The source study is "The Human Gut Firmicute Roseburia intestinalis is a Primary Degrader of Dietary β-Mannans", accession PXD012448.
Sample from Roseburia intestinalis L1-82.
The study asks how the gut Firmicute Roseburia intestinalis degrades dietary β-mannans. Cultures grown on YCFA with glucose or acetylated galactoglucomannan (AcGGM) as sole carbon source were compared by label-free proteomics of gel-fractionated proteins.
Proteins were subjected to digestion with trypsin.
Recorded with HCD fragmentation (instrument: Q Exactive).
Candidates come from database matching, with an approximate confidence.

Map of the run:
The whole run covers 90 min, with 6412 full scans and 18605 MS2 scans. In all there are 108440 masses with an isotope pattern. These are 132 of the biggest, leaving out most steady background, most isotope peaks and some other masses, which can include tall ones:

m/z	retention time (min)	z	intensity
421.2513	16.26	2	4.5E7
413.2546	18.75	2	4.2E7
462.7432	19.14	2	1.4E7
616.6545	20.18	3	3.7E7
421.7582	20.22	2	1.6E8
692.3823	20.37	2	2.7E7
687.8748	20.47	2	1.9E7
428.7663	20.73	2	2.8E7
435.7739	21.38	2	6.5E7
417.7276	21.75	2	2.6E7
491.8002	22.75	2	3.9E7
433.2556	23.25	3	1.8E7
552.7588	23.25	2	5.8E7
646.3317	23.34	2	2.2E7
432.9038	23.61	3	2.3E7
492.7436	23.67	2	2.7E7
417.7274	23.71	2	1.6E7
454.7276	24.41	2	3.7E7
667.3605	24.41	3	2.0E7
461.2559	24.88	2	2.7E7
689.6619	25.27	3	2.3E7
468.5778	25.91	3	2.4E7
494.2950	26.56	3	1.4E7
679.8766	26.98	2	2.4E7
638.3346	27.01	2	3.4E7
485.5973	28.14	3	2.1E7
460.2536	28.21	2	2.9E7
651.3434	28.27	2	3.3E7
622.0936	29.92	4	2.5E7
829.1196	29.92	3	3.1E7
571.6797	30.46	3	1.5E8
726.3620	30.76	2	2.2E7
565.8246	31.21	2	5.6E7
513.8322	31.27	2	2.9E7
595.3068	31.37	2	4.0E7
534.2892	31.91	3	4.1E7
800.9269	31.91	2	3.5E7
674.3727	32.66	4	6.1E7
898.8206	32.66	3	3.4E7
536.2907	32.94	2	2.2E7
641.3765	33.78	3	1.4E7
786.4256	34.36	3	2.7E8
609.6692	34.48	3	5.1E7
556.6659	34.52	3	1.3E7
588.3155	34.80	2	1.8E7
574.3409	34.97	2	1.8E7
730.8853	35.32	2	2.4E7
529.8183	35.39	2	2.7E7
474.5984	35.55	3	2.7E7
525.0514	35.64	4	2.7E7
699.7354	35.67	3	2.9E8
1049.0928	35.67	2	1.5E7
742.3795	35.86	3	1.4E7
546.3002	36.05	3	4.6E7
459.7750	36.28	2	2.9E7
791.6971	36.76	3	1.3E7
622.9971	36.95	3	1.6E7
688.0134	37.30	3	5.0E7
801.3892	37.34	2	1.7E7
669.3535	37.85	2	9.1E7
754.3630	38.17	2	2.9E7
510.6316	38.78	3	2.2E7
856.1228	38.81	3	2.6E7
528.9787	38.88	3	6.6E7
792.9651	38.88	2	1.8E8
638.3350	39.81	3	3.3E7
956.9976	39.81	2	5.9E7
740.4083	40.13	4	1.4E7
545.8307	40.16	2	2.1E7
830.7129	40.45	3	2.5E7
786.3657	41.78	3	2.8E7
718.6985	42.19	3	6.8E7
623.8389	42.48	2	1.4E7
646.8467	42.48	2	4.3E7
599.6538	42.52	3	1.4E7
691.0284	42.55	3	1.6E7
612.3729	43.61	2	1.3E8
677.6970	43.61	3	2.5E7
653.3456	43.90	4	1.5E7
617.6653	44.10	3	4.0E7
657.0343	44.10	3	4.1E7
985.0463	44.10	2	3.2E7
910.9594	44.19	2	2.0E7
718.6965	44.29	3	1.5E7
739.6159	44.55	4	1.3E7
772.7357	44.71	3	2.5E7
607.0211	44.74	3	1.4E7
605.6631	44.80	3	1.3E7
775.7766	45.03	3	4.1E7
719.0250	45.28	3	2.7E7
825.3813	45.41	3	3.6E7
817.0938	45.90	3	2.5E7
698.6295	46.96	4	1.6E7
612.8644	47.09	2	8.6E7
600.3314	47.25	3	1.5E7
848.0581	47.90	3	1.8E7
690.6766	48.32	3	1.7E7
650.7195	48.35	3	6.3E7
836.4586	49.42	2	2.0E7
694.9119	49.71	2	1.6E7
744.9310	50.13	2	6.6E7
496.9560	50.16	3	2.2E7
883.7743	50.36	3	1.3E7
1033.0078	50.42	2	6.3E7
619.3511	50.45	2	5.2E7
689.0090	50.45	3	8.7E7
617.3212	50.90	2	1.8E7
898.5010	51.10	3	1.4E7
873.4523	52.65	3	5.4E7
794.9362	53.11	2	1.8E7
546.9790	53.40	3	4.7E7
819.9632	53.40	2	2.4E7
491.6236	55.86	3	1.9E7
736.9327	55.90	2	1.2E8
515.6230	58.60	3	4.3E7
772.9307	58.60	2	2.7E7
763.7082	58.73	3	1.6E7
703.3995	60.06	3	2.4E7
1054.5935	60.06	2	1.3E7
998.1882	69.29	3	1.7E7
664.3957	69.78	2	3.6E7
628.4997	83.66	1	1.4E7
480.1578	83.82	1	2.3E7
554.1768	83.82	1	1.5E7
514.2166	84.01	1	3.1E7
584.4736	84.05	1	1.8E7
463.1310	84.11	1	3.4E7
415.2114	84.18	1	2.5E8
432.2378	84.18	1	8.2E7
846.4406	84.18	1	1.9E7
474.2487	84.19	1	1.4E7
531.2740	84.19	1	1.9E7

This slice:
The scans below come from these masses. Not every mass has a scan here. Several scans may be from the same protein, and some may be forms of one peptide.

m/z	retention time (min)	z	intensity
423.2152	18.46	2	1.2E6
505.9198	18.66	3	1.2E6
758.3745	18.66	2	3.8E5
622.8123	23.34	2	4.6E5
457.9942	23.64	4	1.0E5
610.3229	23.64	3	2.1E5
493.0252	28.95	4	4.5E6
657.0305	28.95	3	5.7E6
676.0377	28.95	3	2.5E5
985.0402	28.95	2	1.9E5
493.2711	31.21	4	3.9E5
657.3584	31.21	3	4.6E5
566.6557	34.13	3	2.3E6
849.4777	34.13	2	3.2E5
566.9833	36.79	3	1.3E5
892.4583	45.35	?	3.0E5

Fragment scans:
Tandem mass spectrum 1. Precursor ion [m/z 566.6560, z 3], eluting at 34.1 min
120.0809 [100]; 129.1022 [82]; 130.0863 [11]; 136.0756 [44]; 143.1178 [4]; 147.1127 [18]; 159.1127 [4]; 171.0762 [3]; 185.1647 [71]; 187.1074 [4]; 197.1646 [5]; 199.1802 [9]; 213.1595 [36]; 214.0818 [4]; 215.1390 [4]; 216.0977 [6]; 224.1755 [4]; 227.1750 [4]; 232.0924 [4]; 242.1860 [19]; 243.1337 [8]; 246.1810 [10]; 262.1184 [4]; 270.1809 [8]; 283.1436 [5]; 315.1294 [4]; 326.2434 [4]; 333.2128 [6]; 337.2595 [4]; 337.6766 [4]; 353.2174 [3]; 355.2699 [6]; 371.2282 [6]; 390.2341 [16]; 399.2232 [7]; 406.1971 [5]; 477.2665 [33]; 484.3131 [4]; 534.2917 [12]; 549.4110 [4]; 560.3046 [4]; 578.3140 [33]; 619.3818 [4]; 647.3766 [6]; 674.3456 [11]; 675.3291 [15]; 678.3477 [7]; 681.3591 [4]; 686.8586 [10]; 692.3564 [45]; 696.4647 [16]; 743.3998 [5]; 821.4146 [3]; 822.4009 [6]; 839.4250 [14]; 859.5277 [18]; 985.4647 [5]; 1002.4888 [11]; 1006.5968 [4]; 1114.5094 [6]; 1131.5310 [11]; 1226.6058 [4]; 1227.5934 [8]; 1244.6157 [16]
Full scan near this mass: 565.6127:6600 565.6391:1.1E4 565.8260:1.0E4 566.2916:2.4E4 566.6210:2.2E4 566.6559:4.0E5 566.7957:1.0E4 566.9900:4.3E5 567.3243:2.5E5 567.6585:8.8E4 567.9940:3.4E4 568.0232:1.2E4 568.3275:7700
Best match: VLIKLEYFNTSGSVK
P(correct): 0.99
Source protein: cysteine synthase (cysK, C7GAZ8)
Fragment ions: 120.0809 [immonium F], 129.1022 [y1-H2O], 130.0863 [y1-NH3], 136.0756 [immonium Y], 147.1127 [y1], 185.1647 [a2], 187.1074 [y4-NH3++], 199.1802 [int(LI-CO)], 213.1595 [b2], 214.0818 [int(SGS-H2O)], 215.1390 [int(LE-CO)], 216.0977 [int(NT)], 227.1750 [int(LI)], 232.0924 [int(SGS)], 242.1860 [int(IK)], 243.1337 [int(LE)], 246.1810 [y2], 262.1184 [int(FN)], 326.2434 [b3], 333.2128 [y3], 337.6766 [y7-H2O++], 353.2174 [int(KLE-H2O)], 355.2699 [int(LIK)], 371.2282 [int(KLE)], 390.2341 [y4], 406.1971 [int(LEY)], 477.2665 [y5], 484.3131 [int(IKLE)], 534.2917 [int(KLEY)], 549.4110 [b5-H2O], 560.3046 [y6-H2O], 578.3140 [y6], 674.3456 [y7-H2O], 675.3291 [y7-NH3], 678.3477 [y12-NH3++], 686.8586 [y12++], 692.3564 [y7], 696.4647 [b6], 743.3998 [y13++], 821.4146 [y8-H2O], 822.4009 [y8-NH3], 839.4250 [y8], 859.5277 [b7], 985.4647 [y9-NH3], 1002.4888 [y9], 1006.5968 [b8], 1114.5094 [y10-NH3], 1131.5310 [y10], 1226.6058 [y11-H2O], 1227.5934 [y11-NH3], 1244.6157 [y11]

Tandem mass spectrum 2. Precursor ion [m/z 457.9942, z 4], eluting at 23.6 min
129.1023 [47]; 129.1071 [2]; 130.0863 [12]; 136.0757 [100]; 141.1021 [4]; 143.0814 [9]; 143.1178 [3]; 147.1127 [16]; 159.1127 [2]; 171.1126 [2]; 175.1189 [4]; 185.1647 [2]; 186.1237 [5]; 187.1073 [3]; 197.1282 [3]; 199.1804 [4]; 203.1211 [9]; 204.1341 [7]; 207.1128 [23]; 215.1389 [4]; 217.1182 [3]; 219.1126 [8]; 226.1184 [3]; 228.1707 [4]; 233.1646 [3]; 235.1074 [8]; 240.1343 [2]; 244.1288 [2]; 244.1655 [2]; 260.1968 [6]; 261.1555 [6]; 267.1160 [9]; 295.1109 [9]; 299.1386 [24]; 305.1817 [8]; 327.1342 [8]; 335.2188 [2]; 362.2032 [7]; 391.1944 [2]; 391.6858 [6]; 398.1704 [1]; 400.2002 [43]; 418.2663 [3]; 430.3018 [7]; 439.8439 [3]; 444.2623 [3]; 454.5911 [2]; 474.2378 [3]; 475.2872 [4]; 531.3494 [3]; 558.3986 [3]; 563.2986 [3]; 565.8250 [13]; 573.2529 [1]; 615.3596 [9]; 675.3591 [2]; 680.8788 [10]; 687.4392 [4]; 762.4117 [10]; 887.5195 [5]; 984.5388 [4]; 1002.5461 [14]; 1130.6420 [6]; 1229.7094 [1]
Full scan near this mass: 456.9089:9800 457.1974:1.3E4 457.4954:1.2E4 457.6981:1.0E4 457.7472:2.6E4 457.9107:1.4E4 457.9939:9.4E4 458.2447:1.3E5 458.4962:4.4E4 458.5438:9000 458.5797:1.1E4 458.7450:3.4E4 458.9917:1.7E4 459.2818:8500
Best match: AAYYMVKDAEEKGLLK
P(correct): 0.99
Source protein: cysteine synthase (cysK, C7GAZ8)
Fragment ions: 129.1023 [y1-H2O], 130.0863 [y1-NH3], 136.0757 [immonium Y], 143.0814 [b2], 143.1178 [int(GL-CO)], 147.1127 [y1], 171.1126 [int(GL)], 186.1237 [int(KG)], 207.1128 [int(AY-CO)], 228.1707 [int(VK)], 235.1074 [int(AY)], 244.1288 [int(KD)], 260.1968 [y2], 267.1160 [int(YM-CO)], 295.1109 [int(YM)], 299.1386 [int(YY-CO)], 327.1342 [int(YY)], 335.2188 [y6-H2O++], 398.1704 [int(AYY)], 430.3018 [y4], 444.2623 [y8++], 474.2378 [int(MVKD)], 558.3986 [y5], 565.8250 [y10++], 615.3596 [y11++], 680.8788 [y12++], 687.4392 [y6], 762.4117 [y13++], 887.5195 [y8], 984.5388 [y9-H2O], 1002.5461 [y9], 1130.6420 [y10], 1229.7094 [y11]

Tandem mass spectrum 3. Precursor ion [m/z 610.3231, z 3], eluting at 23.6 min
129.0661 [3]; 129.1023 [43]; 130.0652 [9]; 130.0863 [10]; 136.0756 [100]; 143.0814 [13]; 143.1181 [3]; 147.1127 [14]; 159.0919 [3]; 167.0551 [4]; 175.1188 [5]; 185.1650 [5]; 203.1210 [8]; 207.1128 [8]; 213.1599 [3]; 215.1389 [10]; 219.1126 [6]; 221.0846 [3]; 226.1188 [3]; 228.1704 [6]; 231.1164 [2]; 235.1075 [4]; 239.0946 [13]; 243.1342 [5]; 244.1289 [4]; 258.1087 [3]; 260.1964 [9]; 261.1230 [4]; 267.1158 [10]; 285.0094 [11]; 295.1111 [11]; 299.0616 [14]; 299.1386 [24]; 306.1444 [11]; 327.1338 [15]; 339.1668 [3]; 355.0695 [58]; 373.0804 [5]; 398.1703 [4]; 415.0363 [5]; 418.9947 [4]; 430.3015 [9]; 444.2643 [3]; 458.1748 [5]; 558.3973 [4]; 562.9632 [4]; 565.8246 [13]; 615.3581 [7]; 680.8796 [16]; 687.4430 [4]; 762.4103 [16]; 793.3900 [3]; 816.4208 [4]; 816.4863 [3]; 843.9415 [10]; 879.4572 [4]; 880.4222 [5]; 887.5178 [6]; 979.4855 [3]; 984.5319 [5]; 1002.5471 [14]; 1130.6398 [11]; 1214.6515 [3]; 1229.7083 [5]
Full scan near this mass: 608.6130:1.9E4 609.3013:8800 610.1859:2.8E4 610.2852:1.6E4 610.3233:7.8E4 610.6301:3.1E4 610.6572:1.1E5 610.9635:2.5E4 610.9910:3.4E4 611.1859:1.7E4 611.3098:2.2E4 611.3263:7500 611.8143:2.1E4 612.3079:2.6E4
Same neutral mass as scan 2, in a different charge state and at about the same time. Recurring here: that scan's y8++, y9, y10, y10++, y11, y11++, y12++ and y13++.
Best match: AAYYMVKDAEEKGLLK
P(correct): 0.99
Source protein: cysteine synthase (cysK, C7GAZ8)
Fragment ions: 129.1023 [y1-H2O], 130.0863 [y1-NH3], 136.0756 [immonium Y], 143.0814 [b2], 147.1127 [y1], 203.1210 [int(MV-CO)], 207.1128 [int(AY-CO)], 228.1704 [int(VK)], 231.1164 [int(MV)], 235.1075 [int(AY)], 244.1289 [int(KD)], 260.1964 [y2], 267.1158 [int(YM-CO)], 295.1111 [int(YM)], 299.1386 [int(YY-CO)], 306.1444 [b3], 327.1338 [int(YY)], 398.1703 [int(AYY)], 430.3015 [y4], 444.2643 [y8++], 458.1748 [int(YYM)], 558.3973 [y5], 562.9632 [y14+++], 565.8246 [y10++], 615.3581 [y11++], 680.8796 [y12++], 687.4430 [y6], 762.4103 [y13++], 816.4863 [y7], 843.9415 [y14++], 879.4572 [y15++], 887.5178 [y8], 984.5319 [y9-H2O], 1002.5471 [y9], 1130.6398 [y10], 1229.7083 [y11]

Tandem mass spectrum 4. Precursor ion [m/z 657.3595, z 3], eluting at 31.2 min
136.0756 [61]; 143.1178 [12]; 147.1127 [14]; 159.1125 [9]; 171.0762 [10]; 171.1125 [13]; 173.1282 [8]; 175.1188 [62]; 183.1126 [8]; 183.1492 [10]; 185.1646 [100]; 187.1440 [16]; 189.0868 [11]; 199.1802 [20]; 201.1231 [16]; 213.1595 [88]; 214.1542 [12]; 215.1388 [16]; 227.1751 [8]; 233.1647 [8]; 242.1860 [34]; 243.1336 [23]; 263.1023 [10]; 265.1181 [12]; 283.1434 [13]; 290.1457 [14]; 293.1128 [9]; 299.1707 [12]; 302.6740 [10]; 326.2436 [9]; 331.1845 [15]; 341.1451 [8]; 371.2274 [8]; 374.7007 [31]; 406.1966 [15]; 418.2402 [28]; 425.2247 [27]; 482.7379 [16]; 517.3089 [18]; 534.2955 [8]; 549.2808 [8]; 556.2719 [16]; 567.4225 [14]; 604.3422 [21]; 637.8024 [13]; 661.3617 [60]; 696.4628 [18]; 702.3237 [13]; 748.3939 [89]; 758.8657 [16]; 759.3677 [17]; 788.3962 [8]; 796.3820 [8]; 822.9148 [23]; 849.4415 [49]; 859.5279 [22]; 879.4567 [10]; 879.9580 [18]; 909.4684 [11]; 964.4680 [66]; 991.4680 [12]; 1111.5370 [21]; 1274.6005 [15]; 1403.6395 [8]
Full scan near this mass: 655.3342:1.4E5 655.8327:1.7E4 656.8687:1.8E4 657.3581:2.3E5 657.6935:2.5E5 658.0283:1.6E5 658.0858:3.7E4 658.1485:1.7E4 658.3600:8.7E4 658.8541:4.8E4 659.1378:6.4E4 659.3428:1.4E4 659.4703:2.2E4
Against scan 1, the neutral mass is about 272.11 Da heavier. Shared peaks include that scan's b2, b3, b6 and b7. Moved by the same mass, divided by the ion's charge: scan 1's y7 to 964.4680 (y9 here), y8 to 1111.5370 (y10 here), y9 to 1274.6005 (y11 here), y10 to 1403.6395 (y12 here), y12++ to 822.9148 (y14++ here).
Best match: VLIKLEYFN(+0.98)TSGSVKDR
P(correct): 0.99
Source protein: cysteine synthase (cysK, C7GAZ8)
Fragment ions: 136.0756 [immonium Y], 171.0762 [int(TS-H2O)], 175.1188 [y1], 185.1646 [a2], 189.0868 [int(TS)], 199.1802 [int(LI-CO)], 213.1595 [b2], 215.1388 [int(LE-CO)], 227.1751 [int(LI)], 242.1860 [int(IK)], 243.1336 [int(LE)], 263.1023 [int(FN(+0.98))], 265.1181 [int(EY-CO)], 290.1457 [y2], 293.1128 [int(EY)], 302.6740 [y5++], 326.2436 [b3], 331.1845 [y6++], 371.2274 [int(KLE)], 374.7007 [y7++], 406.1966 [int(LEY)], 418.2402 [y3], 425.2247 [y8++], 482.7379 [y9++], 517.3089 [y4], 534.2955 [int(KLEY)], 556.2719 [y10++], 567.4225 [b5], 604.3422 [y5], 637.8024 [y11++], 661.3617 [y6], 696.4628 [b6], 702.3237 [y12++], 748.3939 [y7], 758.8657 [y13++], 759.3677 [y13++ M+1], 822.9148 [y14++], 849.4415 [y8], 859.5279 [b7], 879.4567 [y15++], 879.9580 [y15++ M+1], 964.4680 [y9], 1111.5370 [y10], 1274.6005 [y11], 1403.6395 [y12]

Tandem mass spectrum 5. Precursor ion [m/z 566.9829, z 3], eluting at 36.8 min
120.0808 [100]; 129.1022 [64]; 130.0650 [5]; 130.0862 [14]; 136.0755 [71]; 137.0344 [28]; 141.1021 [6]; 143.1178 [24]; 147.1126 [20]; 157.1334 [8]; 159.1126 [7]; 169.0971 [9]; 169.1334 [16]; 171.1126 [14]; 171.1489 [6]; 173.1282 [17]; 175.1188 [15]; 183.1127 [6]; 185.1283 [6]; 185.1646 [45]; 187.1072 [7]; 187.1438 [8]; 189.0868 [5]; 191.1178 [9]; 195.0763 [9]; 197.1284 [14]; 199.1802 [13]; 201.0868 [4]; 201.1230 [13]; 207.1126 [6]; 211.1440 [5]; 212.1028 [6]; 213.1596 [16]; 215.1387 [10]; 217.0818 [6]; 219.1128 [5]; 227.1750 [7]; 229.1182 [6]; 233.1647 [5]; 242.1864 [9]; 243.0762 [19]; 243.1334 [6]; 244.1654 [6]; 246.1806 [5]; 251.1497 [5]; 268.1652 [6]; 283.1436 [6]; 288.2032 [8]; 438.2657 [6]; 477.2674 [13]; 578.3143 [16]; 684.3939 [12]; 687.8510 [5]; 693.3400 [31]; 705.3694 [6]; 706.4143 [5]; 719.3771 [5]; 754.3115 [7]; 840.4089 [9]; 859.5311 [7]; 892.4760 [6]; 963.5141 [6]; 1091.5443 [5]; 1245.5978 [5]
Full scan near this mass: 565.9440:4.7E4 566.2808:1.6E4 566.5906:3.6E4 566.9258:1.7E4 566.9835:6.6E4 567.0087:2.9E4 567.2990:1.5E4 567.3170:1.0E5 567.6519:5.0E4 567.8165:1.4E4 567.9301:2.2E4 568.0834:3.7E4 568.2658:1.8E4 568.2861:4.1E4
Against scan 1, this peptide measures about 0.98 Da heavier. The peaks in common include that scan's b2, b7, y1, y2, y5 and y6. Shifted by that mass: that scan's y7 to 693.3400, y8 to 840.4089, y11 to 1245.5978.
Best match: VLIKLEYFN(+0.98)TSGSVK
P(correct): 0.99
Source protein: cysteine synthase (cysK, C7GAZ8)
Fragment ions: 120.0808 [immonium F], 129.1022 [y1-H2O], 130.0862 [y1-NH3], 136.0755 [immonium Y], 147.1126 [y1], 185.1646 [a2], 187.1072 [y4-NH3++], 189.0868 [int(TS)], 199.1802 [int(LI-CO)], 213.1596 [b2], 215.1387 [int(LE-CO)], 217.0818 [int(N(+0.98)T)], 227.1750 [int(LI)], 242.1864 [int(IK)], 243.1334 [int(LE)], 246.1806 [y2], 477.2674 [y5], 578.3143 [y6], 693.3400 [y7], 840.4089 [y8], 859.5311 [b7], 1245.5978 [y11]

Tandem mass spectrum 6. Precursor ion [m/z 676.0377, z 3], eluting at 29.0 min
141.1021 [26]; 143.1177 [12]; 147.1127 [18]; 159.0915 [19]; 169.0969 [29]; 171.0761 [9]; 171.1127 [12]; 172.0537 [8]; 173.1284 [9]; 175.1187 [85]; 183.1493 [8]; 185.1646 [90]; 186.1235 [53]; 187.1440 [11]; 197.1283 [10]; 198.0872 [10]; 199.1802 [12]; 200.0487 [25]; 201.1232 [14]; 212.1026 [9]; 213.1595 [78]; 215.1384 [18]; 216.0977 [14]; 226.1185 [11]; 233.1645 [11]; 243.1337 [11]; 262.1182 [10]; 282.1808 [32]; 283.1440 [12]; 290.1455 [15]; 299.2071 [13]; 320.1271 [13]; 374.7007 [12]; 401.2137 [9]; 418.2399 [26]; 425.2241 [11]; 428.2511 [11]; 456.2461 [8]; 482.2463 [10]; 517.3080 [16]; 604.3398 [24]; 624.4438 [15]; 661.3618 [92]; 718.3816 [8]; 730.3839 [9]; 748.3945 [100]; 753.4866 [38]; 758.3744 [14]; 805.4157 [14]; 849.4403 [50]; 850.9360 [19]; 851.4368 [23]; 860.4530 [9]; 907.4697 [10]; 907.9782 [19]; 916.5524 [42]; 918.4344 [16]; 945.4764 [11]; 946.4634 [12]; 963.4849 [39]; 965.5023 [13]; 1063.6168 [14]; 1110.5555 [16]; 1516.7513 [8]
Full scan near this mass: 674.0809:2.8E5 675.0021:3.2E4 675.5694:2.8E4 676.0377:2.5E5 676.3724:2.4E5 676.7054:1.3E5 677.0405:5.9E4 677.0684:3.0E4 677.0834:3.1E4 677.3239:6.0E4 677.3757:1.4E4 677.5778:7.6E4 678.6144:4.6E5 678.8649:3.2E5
Relative to scan 4, the neutral mass is about 56.03 Da heavier. Shared peaks include scan 4's y3, y4, y5, y6, y7, y7++, y8 and y8++. Shifted by that mass, divided by the ion's charge: that scan's y14++ to 850.9360, y15++ to 907.4697.
Best match: VLIK(+57.02)LEYFNTSGSVKDR
P(correct): 0.90
Source protein: cysteine synthase (cysK, C7GAZ8)
Fragment ions: 175.1187 [y1], 185.1646 [a2], 198.0872 [int(NT-H2O)], 213.1595 [b2], 215.1384 [int(LE-CO)], 216.0977 [int(NT)], 243.1337 [int(LE)], 262.1182 [int(FN)], 290.1455 [y2], 299.2071 [int(IK(+57.02))], 374.7007 [y7++], 401.2137 [y3-NH3], 418.2399 [y3], 425.2241 [y8++], 428.2511 [int(K(+57.02)LE)], 482.2463 [y9++], 517.3080 [y4], 604.3398 [y5], 624.4438 [b5], 661.3618 [y6], 730.3839 [y7-H2O], 748.3945 [y7], 753.4866 [b6], 758.3744 [y13++], 849.4403 [y8], 850.9360 [y14++], 851.4368 [y14++ M+1], 907.4697 [y15++], 907.9782 [y15++ M+1], 916.5524 [b7], 945.4764 [y9-H2O], 946.4634 [y9-NH3], 963.4849 [y9], 1063.6168 [b8], 1110.5555 [y10]

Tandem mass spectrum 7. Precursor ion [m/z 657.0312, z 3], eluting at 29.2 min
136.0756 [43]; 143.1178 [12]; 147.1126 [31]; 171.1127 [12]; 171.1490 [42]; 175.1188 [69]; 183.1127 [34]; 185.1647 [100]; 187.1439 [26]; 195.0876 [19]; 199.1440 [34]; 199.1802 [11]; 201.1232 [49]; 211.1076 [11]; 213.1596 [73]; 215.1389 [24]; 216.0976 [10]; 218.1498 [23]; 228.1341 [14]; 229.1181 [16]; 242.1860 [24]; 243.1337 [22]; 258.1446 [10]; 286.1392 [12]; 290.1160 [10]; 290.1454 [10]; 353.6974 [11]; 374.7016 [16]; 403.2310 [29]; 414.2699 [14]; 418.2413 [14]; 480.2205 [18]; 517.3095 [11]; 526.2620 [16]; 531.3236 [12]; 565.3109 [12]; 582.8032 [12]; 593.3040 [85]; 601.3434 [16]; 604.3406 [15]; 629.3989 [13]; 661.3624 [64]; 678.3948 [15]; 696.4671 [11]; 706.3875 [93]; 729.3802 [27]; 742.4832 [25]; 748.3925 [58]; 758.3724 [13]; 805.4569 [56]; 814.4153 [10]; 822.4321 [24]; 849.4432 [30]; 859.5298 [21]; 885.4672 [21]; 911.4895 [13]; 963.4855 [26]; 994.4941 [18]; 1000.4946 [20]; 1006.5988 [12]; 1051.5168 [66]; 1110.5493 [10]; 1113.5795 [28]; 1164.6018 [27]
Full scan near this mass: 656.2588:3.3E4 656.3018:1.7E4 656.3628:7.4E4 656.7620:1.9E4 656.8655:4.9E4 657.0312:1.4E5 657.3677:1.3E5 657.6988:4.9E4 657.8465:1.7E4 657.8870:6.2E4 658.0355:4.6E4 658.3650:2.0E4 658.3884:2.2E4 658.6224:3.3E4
Against scan 6, the neutral mass is about 57.02 Da lighter. The peaks in common include scan 6's y5, y6, y7, y7++, y8, y9, y10 and y13++. Moved by the same mass: scan 6's b6 to 696.4671, b7 to 859.5298, b8 to 1006.5988.
Best match: VLIKLEYFNTSGSVKDR
P(correct): 0.99
Source protein: cysteine synthase (cysK, C7GAZ8)
Fragment ions: 136.0756 [immonium Y], 175.1188 [y1], 185.1647 [a2], 213.1596 [b2], 290.1454 [y2], 374.7016 [y7++], 418.2413 [y3], 517.3095 [y4], 604.3406 [y5], 661.3624 [y6], 696.4671 [b6], 748.3925 [y7], 758.3724 [y13++], 849.4432 [y8], 859.5298 [b7], 963.4855 [y9], 1006.5988 [b8], 1110.5493 [y10]

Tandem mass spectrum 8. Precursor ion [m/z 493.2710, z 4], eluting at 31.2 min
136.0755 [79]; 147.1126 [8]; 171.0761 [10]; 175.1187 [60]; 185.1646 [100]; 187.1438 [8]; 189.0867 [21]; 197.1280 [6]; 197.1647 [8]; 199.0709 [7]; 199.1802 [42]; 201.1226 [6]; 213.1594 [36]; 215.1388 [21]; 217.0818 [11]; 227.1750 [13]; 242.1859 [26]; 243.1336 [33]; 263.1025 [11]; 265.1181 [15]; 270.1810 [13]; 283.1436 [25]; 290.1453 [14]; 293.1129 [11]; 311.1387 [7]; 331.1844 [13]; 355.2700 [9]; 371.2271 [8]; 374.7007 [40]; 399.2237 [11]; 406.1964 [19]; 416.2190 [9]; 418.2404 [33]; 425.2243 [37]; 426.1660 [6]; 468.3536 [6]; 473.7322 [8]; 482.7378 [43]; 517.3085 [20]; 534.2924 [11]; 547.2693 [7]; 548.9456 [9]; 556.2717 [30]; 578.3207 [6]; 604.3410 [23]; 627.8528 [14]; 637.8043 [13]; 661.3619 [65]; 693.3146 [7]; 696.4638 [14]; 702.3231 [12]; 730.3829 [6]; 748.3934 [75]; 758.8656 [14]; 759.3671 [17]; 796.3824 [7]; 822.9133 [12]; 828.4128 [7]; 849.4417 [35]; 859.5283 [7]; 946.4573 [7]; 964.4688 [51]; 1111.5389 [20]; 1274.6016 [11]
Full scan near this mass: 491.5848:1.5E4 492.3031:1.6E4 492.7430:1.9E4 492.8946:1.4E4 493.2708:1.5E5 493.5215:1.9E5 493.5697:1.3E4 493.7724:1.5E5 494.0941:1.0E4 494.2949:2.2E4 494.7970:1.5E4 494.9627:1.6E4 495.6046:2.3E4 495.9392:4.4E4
Same neutral mass as scan 4, at another charge and at about the same time. Recurring here: scan 4's y9++, y10, y10++, y11, y11++, y12++, y13++ and y14++.
Best match: VLIKLEYFN(+0.98)TSGSVKDR
P(correct): 0.99
Source protein: cysteine synthase (cysK, C7GAZ8)
Fragment ions: 136.0755 [immonium Y], 171.0761 [int(TS-H2O)], 175.1187 [y1], 185.1646 [a2], 189.0867 [int(TS)], 199.0709 [int(N(+0.98)T-H2O)], 199.1802 [int(LI-CO)], 213.1594 [b2], 215.1388 [int(LE-CO)], 217.0818 [int(N(+0.98)T)], 227.1750 [int(LI)], 242.1859 [int(IK)], 243.1336 [int(LE)], 263.1025 [int(FN(+0.98))], 265.1181 [int(EY-CO)], 283.1436 [int(YF-CO)], 290.1453 [y2], 293.1129 [int(EY)], 311.1387 [int(YF)], 331.1844 [y6++], 355.2700 [int(LIK)], 371.2271 [int(KLE)], 374.7007 [y7++], 406.1964 [int(LEY)], 416.2190 [y8-H2O++], 418.2404 [y3], 425.2243 [y8++], 426.1660 [int(YFN(+0.98))], 468.3536 [int(LIKL)], 473.7322 [y9-H2O++], 482.7378 [y9++], 517.3085 [y4], 534.2924 [int(KLEY)], 547.2693 [y10-H2O++], 548.9456 [y14+++], 556.2717 [y10++], 604.3410 [y5], 637.8043 [y11++], 661.3619 [y6], 693.3146 [y12-H2O++], 696.4638 [b6], 702.3231 [y12++], 730.3829 [y7-H2O], 748.3934 [y7], 758.8656 [y13++], 759.3671 [y13++ M+1], 822.9133 [y14++], 849.4417 [y8], 859.5283 [b7], 946.4573 [y9-H2O], 964.4688 [y9], 1111.5389 [y10], 1274.6016 [y11]

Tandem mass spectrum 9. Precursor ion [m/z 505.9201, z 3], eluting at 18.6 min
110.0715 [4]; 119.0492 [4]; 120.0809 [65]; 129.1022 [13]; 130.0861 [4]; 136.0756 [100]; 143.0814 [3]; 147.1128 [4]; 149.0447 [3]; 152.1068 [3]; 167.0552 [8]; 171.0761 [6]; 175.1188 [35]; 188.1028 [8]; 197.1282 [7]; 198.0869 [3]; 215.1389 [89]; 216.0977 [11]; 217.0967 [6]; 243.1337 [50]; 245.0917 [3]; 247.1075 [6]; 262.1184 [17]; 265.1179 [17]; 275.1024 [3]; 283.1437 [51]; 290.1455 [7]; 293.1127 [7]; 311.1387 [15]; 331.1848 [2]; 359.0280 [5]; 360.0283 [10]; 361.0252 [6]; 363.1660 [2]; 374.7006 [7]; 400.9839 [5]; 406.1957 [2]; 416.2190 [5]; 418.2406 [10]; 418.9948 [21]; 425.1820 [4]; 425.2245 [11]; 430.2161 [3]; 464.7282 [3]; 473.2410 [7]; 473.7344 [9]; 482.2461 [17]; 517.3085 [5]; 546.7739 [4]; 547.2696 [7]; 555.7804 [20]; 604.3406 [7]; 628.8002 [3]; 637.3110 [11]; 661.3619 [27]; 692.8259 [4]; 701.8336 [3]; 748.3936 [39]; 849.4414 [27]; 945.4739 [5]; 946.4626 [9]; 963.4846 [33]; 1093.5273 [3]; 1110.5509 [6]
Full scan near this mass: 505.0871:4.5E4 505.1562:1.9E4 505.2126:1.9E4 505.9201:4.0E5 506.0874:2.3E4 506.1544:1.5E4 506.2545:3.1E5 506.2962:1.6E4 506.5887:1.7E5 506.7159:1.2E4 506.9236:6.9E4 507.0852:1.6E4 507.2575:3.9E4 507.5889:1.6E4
Compared with scan 7, this peptide measures about 453.33 Da lighter. Shared peaks include that scan's y4, y5, y6, y7, y7++, y8, y9 and y10. Moved by the same mass: that scan's b6 to 243.1337 (b2 here), b7 to 406.1957 (b3 here).
Best match: LEYFNTSGSVKDR
P(correct): 0.99
Source protein: cysteine synthase (cysK, C7GAZ8)
Fragment ions: 120.0809 [immonium F], 136.0756 [immonium Y], 175.1188 [y1], 188.1028 [int(NT-CO)], 198.0869 [int(NT-H2O)], 215.1389 [a2], 216.0977 [int(NT)], 243.1337 [b2], 262.1184 [int(FN)], 265.1179 [int(EY-CO)], 275.1024 [int(EY-H2O)], 283.1437 [int(YF-CO)], 290.1455 [y2], 293.1127 [int(EY)], 311.1387 [int(YF)], 331.1848 [y6++], 363.1660 [int(FNT)], 374.7006 [y7++], 406.1957 [b3], 416.2190 [y8-H2O++], 418.2406 [y3], 425.1820 [int(YFN)], 425.2245 [y8++], 473.2410 [y9-H2O++], 473.7344 [y9-NH3++], 482.2461 [y9++], 517.3085 [y4], 546.7739 [y10-H2O++], 547.2696 [y10-NH3++], 555.7804 [y10++], 604.3406 [y5], 628.8002 [y11-NH3++], 637.3110 [y11++], 661.3619 [y6], 692.8259 [y12-H2O++], 701.8336 [y12++], 748.3936 [y7], 849.4414 [y8], 945.4739 [y9-H2O], 946.4626 [y9-NH3], 963.4846 [y9], 1093.5273 [y10-NH3], 1110.5509 [y10]

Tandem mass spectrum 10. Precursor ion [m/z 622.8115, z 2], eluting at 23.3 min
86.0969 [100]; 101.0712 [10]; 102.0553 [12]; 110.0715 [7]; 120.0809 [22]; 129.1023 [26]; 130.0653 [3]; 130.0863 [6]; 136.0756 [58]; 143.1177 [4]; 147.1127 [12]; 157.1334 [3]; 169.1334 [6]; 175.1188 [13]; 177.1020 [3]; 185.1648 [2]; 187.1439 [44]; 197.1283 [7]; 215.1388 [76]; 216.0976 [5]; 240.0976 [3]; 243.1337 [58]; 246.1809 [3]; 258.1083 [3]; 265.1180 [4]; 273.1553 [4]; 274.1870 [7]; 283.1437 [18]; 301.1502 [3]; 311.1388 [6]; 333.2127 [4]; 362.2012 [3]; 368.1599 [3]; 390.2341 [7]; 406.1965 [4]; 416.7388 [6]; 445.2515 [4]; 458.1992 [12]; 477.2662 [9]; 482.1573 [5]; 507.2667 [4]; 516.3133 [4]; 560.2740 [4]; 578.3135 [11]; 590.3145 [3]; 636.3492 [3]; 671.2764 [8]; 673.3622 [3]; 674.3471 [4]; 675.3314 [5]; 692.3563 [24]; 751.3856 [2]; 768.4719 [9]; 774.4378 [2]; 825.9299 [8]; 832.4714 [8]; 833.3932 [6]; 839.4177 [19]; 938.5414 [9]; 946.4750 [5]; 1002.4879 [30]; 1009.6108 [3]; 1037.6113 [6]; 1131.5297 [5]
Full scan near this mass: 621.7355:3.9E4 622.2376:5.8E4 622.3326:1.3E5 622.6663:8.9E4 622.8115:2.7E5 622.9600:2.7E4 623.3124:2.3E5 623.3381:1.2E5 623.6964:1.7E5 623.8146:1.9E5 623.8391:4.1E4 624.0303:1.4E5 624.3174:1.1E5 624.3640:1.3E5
Relative to scan 9, the neutral mass is about 271.13 Da lighter. Shared peaks include scan 9's b2 and b3. Moved by the same mass: scan 9's y3 to 147.1127 (y1 here), y4 to 246.1809 (y2 here), y5 to 333.2127 (y3 here), y6 to 390.2341 (y4 here), y7 to 477.2662 (y5 here).
Best match: LEYFNTSGSVK
P(correct): 0.99
Source protein: cysteine synthase (cysK, C7GAZ8)
Fragment ions: 86.0969 [immonium L/I], 102.0553 [immonium E], 120.0809 [immonium F], 129.1023 [y1-H2O], 130.0863 [y1-NH3], 136.0756 [immonium Y], 147.1127 [y1], 215.1388 [a2], 216.0976 [int(NT)], 243.1337 [b2], 246.1809 [y2], 283.1437 [int(YF-CO)], 311.1388 [int(YF)], 333.2127 [y3], 390.2341 [y4], 406.1965 [b3], 477.2662 [y5], 578.3135 [y6], 674.3471 [y7-H2O], 675.3314 [y7-NH3], 692.3563 [y7], 839.4177 [y8], 1002.4879 [y9], 1131.5297 [y10]

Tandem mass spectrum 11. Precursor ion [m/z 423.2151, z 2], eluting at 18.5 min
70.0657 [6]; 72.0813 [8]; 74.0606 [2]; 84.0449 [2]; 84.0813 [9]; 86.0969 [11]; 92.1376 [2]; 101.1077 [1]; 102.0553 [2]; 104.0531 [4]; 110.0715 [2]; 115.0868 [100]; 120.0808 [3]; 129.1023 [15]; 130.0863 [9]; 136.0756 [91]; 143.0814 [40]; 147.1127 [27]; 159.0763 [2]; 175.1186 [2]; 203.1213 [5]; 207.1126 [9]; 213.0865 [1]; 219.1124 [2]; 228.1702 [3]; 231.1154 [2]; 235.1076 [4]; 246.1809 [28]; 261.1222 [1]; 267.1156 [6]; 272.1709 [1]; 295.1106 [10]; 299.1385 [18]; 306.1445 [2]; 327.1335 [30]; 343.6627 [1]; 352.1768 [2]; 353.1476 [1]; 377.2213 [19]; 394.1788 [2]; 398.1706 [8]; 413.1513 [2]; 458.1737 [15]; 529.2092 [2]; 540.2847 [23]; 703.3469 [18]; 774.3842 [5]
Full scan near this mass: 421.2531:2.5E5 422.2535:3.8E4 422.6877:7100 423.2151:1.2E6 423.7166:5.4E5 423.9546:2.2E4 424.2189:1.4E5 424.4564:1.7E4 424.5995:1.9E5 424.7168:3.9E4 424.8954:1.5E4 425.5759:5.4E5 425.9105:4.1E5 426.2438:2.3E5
Compared with scan 3, this peptide measures about 983.53 Da lighter. Recurring here: scan 3's b2, b3 and y1. Shifted by that mass, divided by the ion's charge: scan 3's y11 to 246.1809 (y2 here), y14++ to 352.1768 (y5++ here).
Best match: AAYYMVK
P(correct): 0.99
Source protein: cysteine synthase (cysK, C7GAZ8)
Fragment ions: 72.0813 [immonium V], 84.0813 [immonium K-NH3], 101.1077 [immonium K], 104.0531 [immonium M], 115.0868 [a2], 129.1023 [y1-H2O], 130.0863 [y1-NH3], 136.0756 [immonium Y], 143.0814 [b2], 147.1127 [y1], 203.1213 [int(MV-CO)], 207.1126 [int(AY-CO)], 228.1702 [y2-H2O], 231.1154 [int(MV)], 235.1076 [int(AY)], 246.1809 [y2], 267.1156 [int(YM-CO)], 295.1106 [int(YM)], 299.1385 [int(YY-CO)], 306.1445 [b3], 327.1335 [int(YY)], 343.6627 [y5-NH3++], 352.1768 [y5++], 377.2213 [y3], 394.1788 [int(YMV)], 398.1706 [int(AYY)], 458.1737 [int(YYM)], 529.2092 [int(AYYM)], 540.2847 [y4], 703.3469 [y5], 774.3842 [y6]

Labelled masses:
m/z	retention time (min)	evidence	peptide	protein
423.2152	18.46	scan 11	AAYYMVK	cysK
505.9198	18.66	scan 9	LEYFNTSGSVKDR	cysK
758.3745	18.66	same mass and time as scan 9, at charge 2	LEYFNTSGSVKDR	cysK
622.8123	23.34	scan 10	LEYFNTSGSVK	cysK
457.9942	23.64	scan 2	AAYYMVKDAEEKGLLK	cysK
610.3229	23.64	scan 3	AAYYMVKDAEEKGLLK	cysK
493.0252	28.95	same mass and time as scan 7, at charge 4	VLIKLEYFNTSGSVKDR	cysK
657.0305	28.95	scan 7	VLIKLEYFNTSGSVKDR	cysK
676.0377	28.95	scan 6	VLIK(+57.02)LEYFNTSGSVKDR	cysK
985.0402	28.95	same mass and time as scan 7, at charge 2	VLIKLEYFNTSGSVKDR	cysK
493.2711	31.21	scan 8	VLIKLEYFN(+0.98)TSGSVKDR	cysK
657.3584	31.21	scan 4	VLIKLEYFN(+0.98)TSGSVKDR	cysK
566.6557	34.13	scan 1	VLIKLEYFNTSGSVK	cysK
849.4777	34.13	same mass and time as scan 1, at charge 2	VLIKLEYFNTSGSVK	cysK
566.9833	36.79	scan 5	VLIKLEYFN(+0.98)TSGSVK	cysK
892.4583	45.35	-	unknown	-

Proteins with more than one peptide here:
- Scans 1, 2, 3, 4, 5, 6, 7, 8, 9, 10 and 11: 6 peptides of cysteine synthase (cysK, C7GAZ8). These scans cover residues 33-65 of its 310 residues.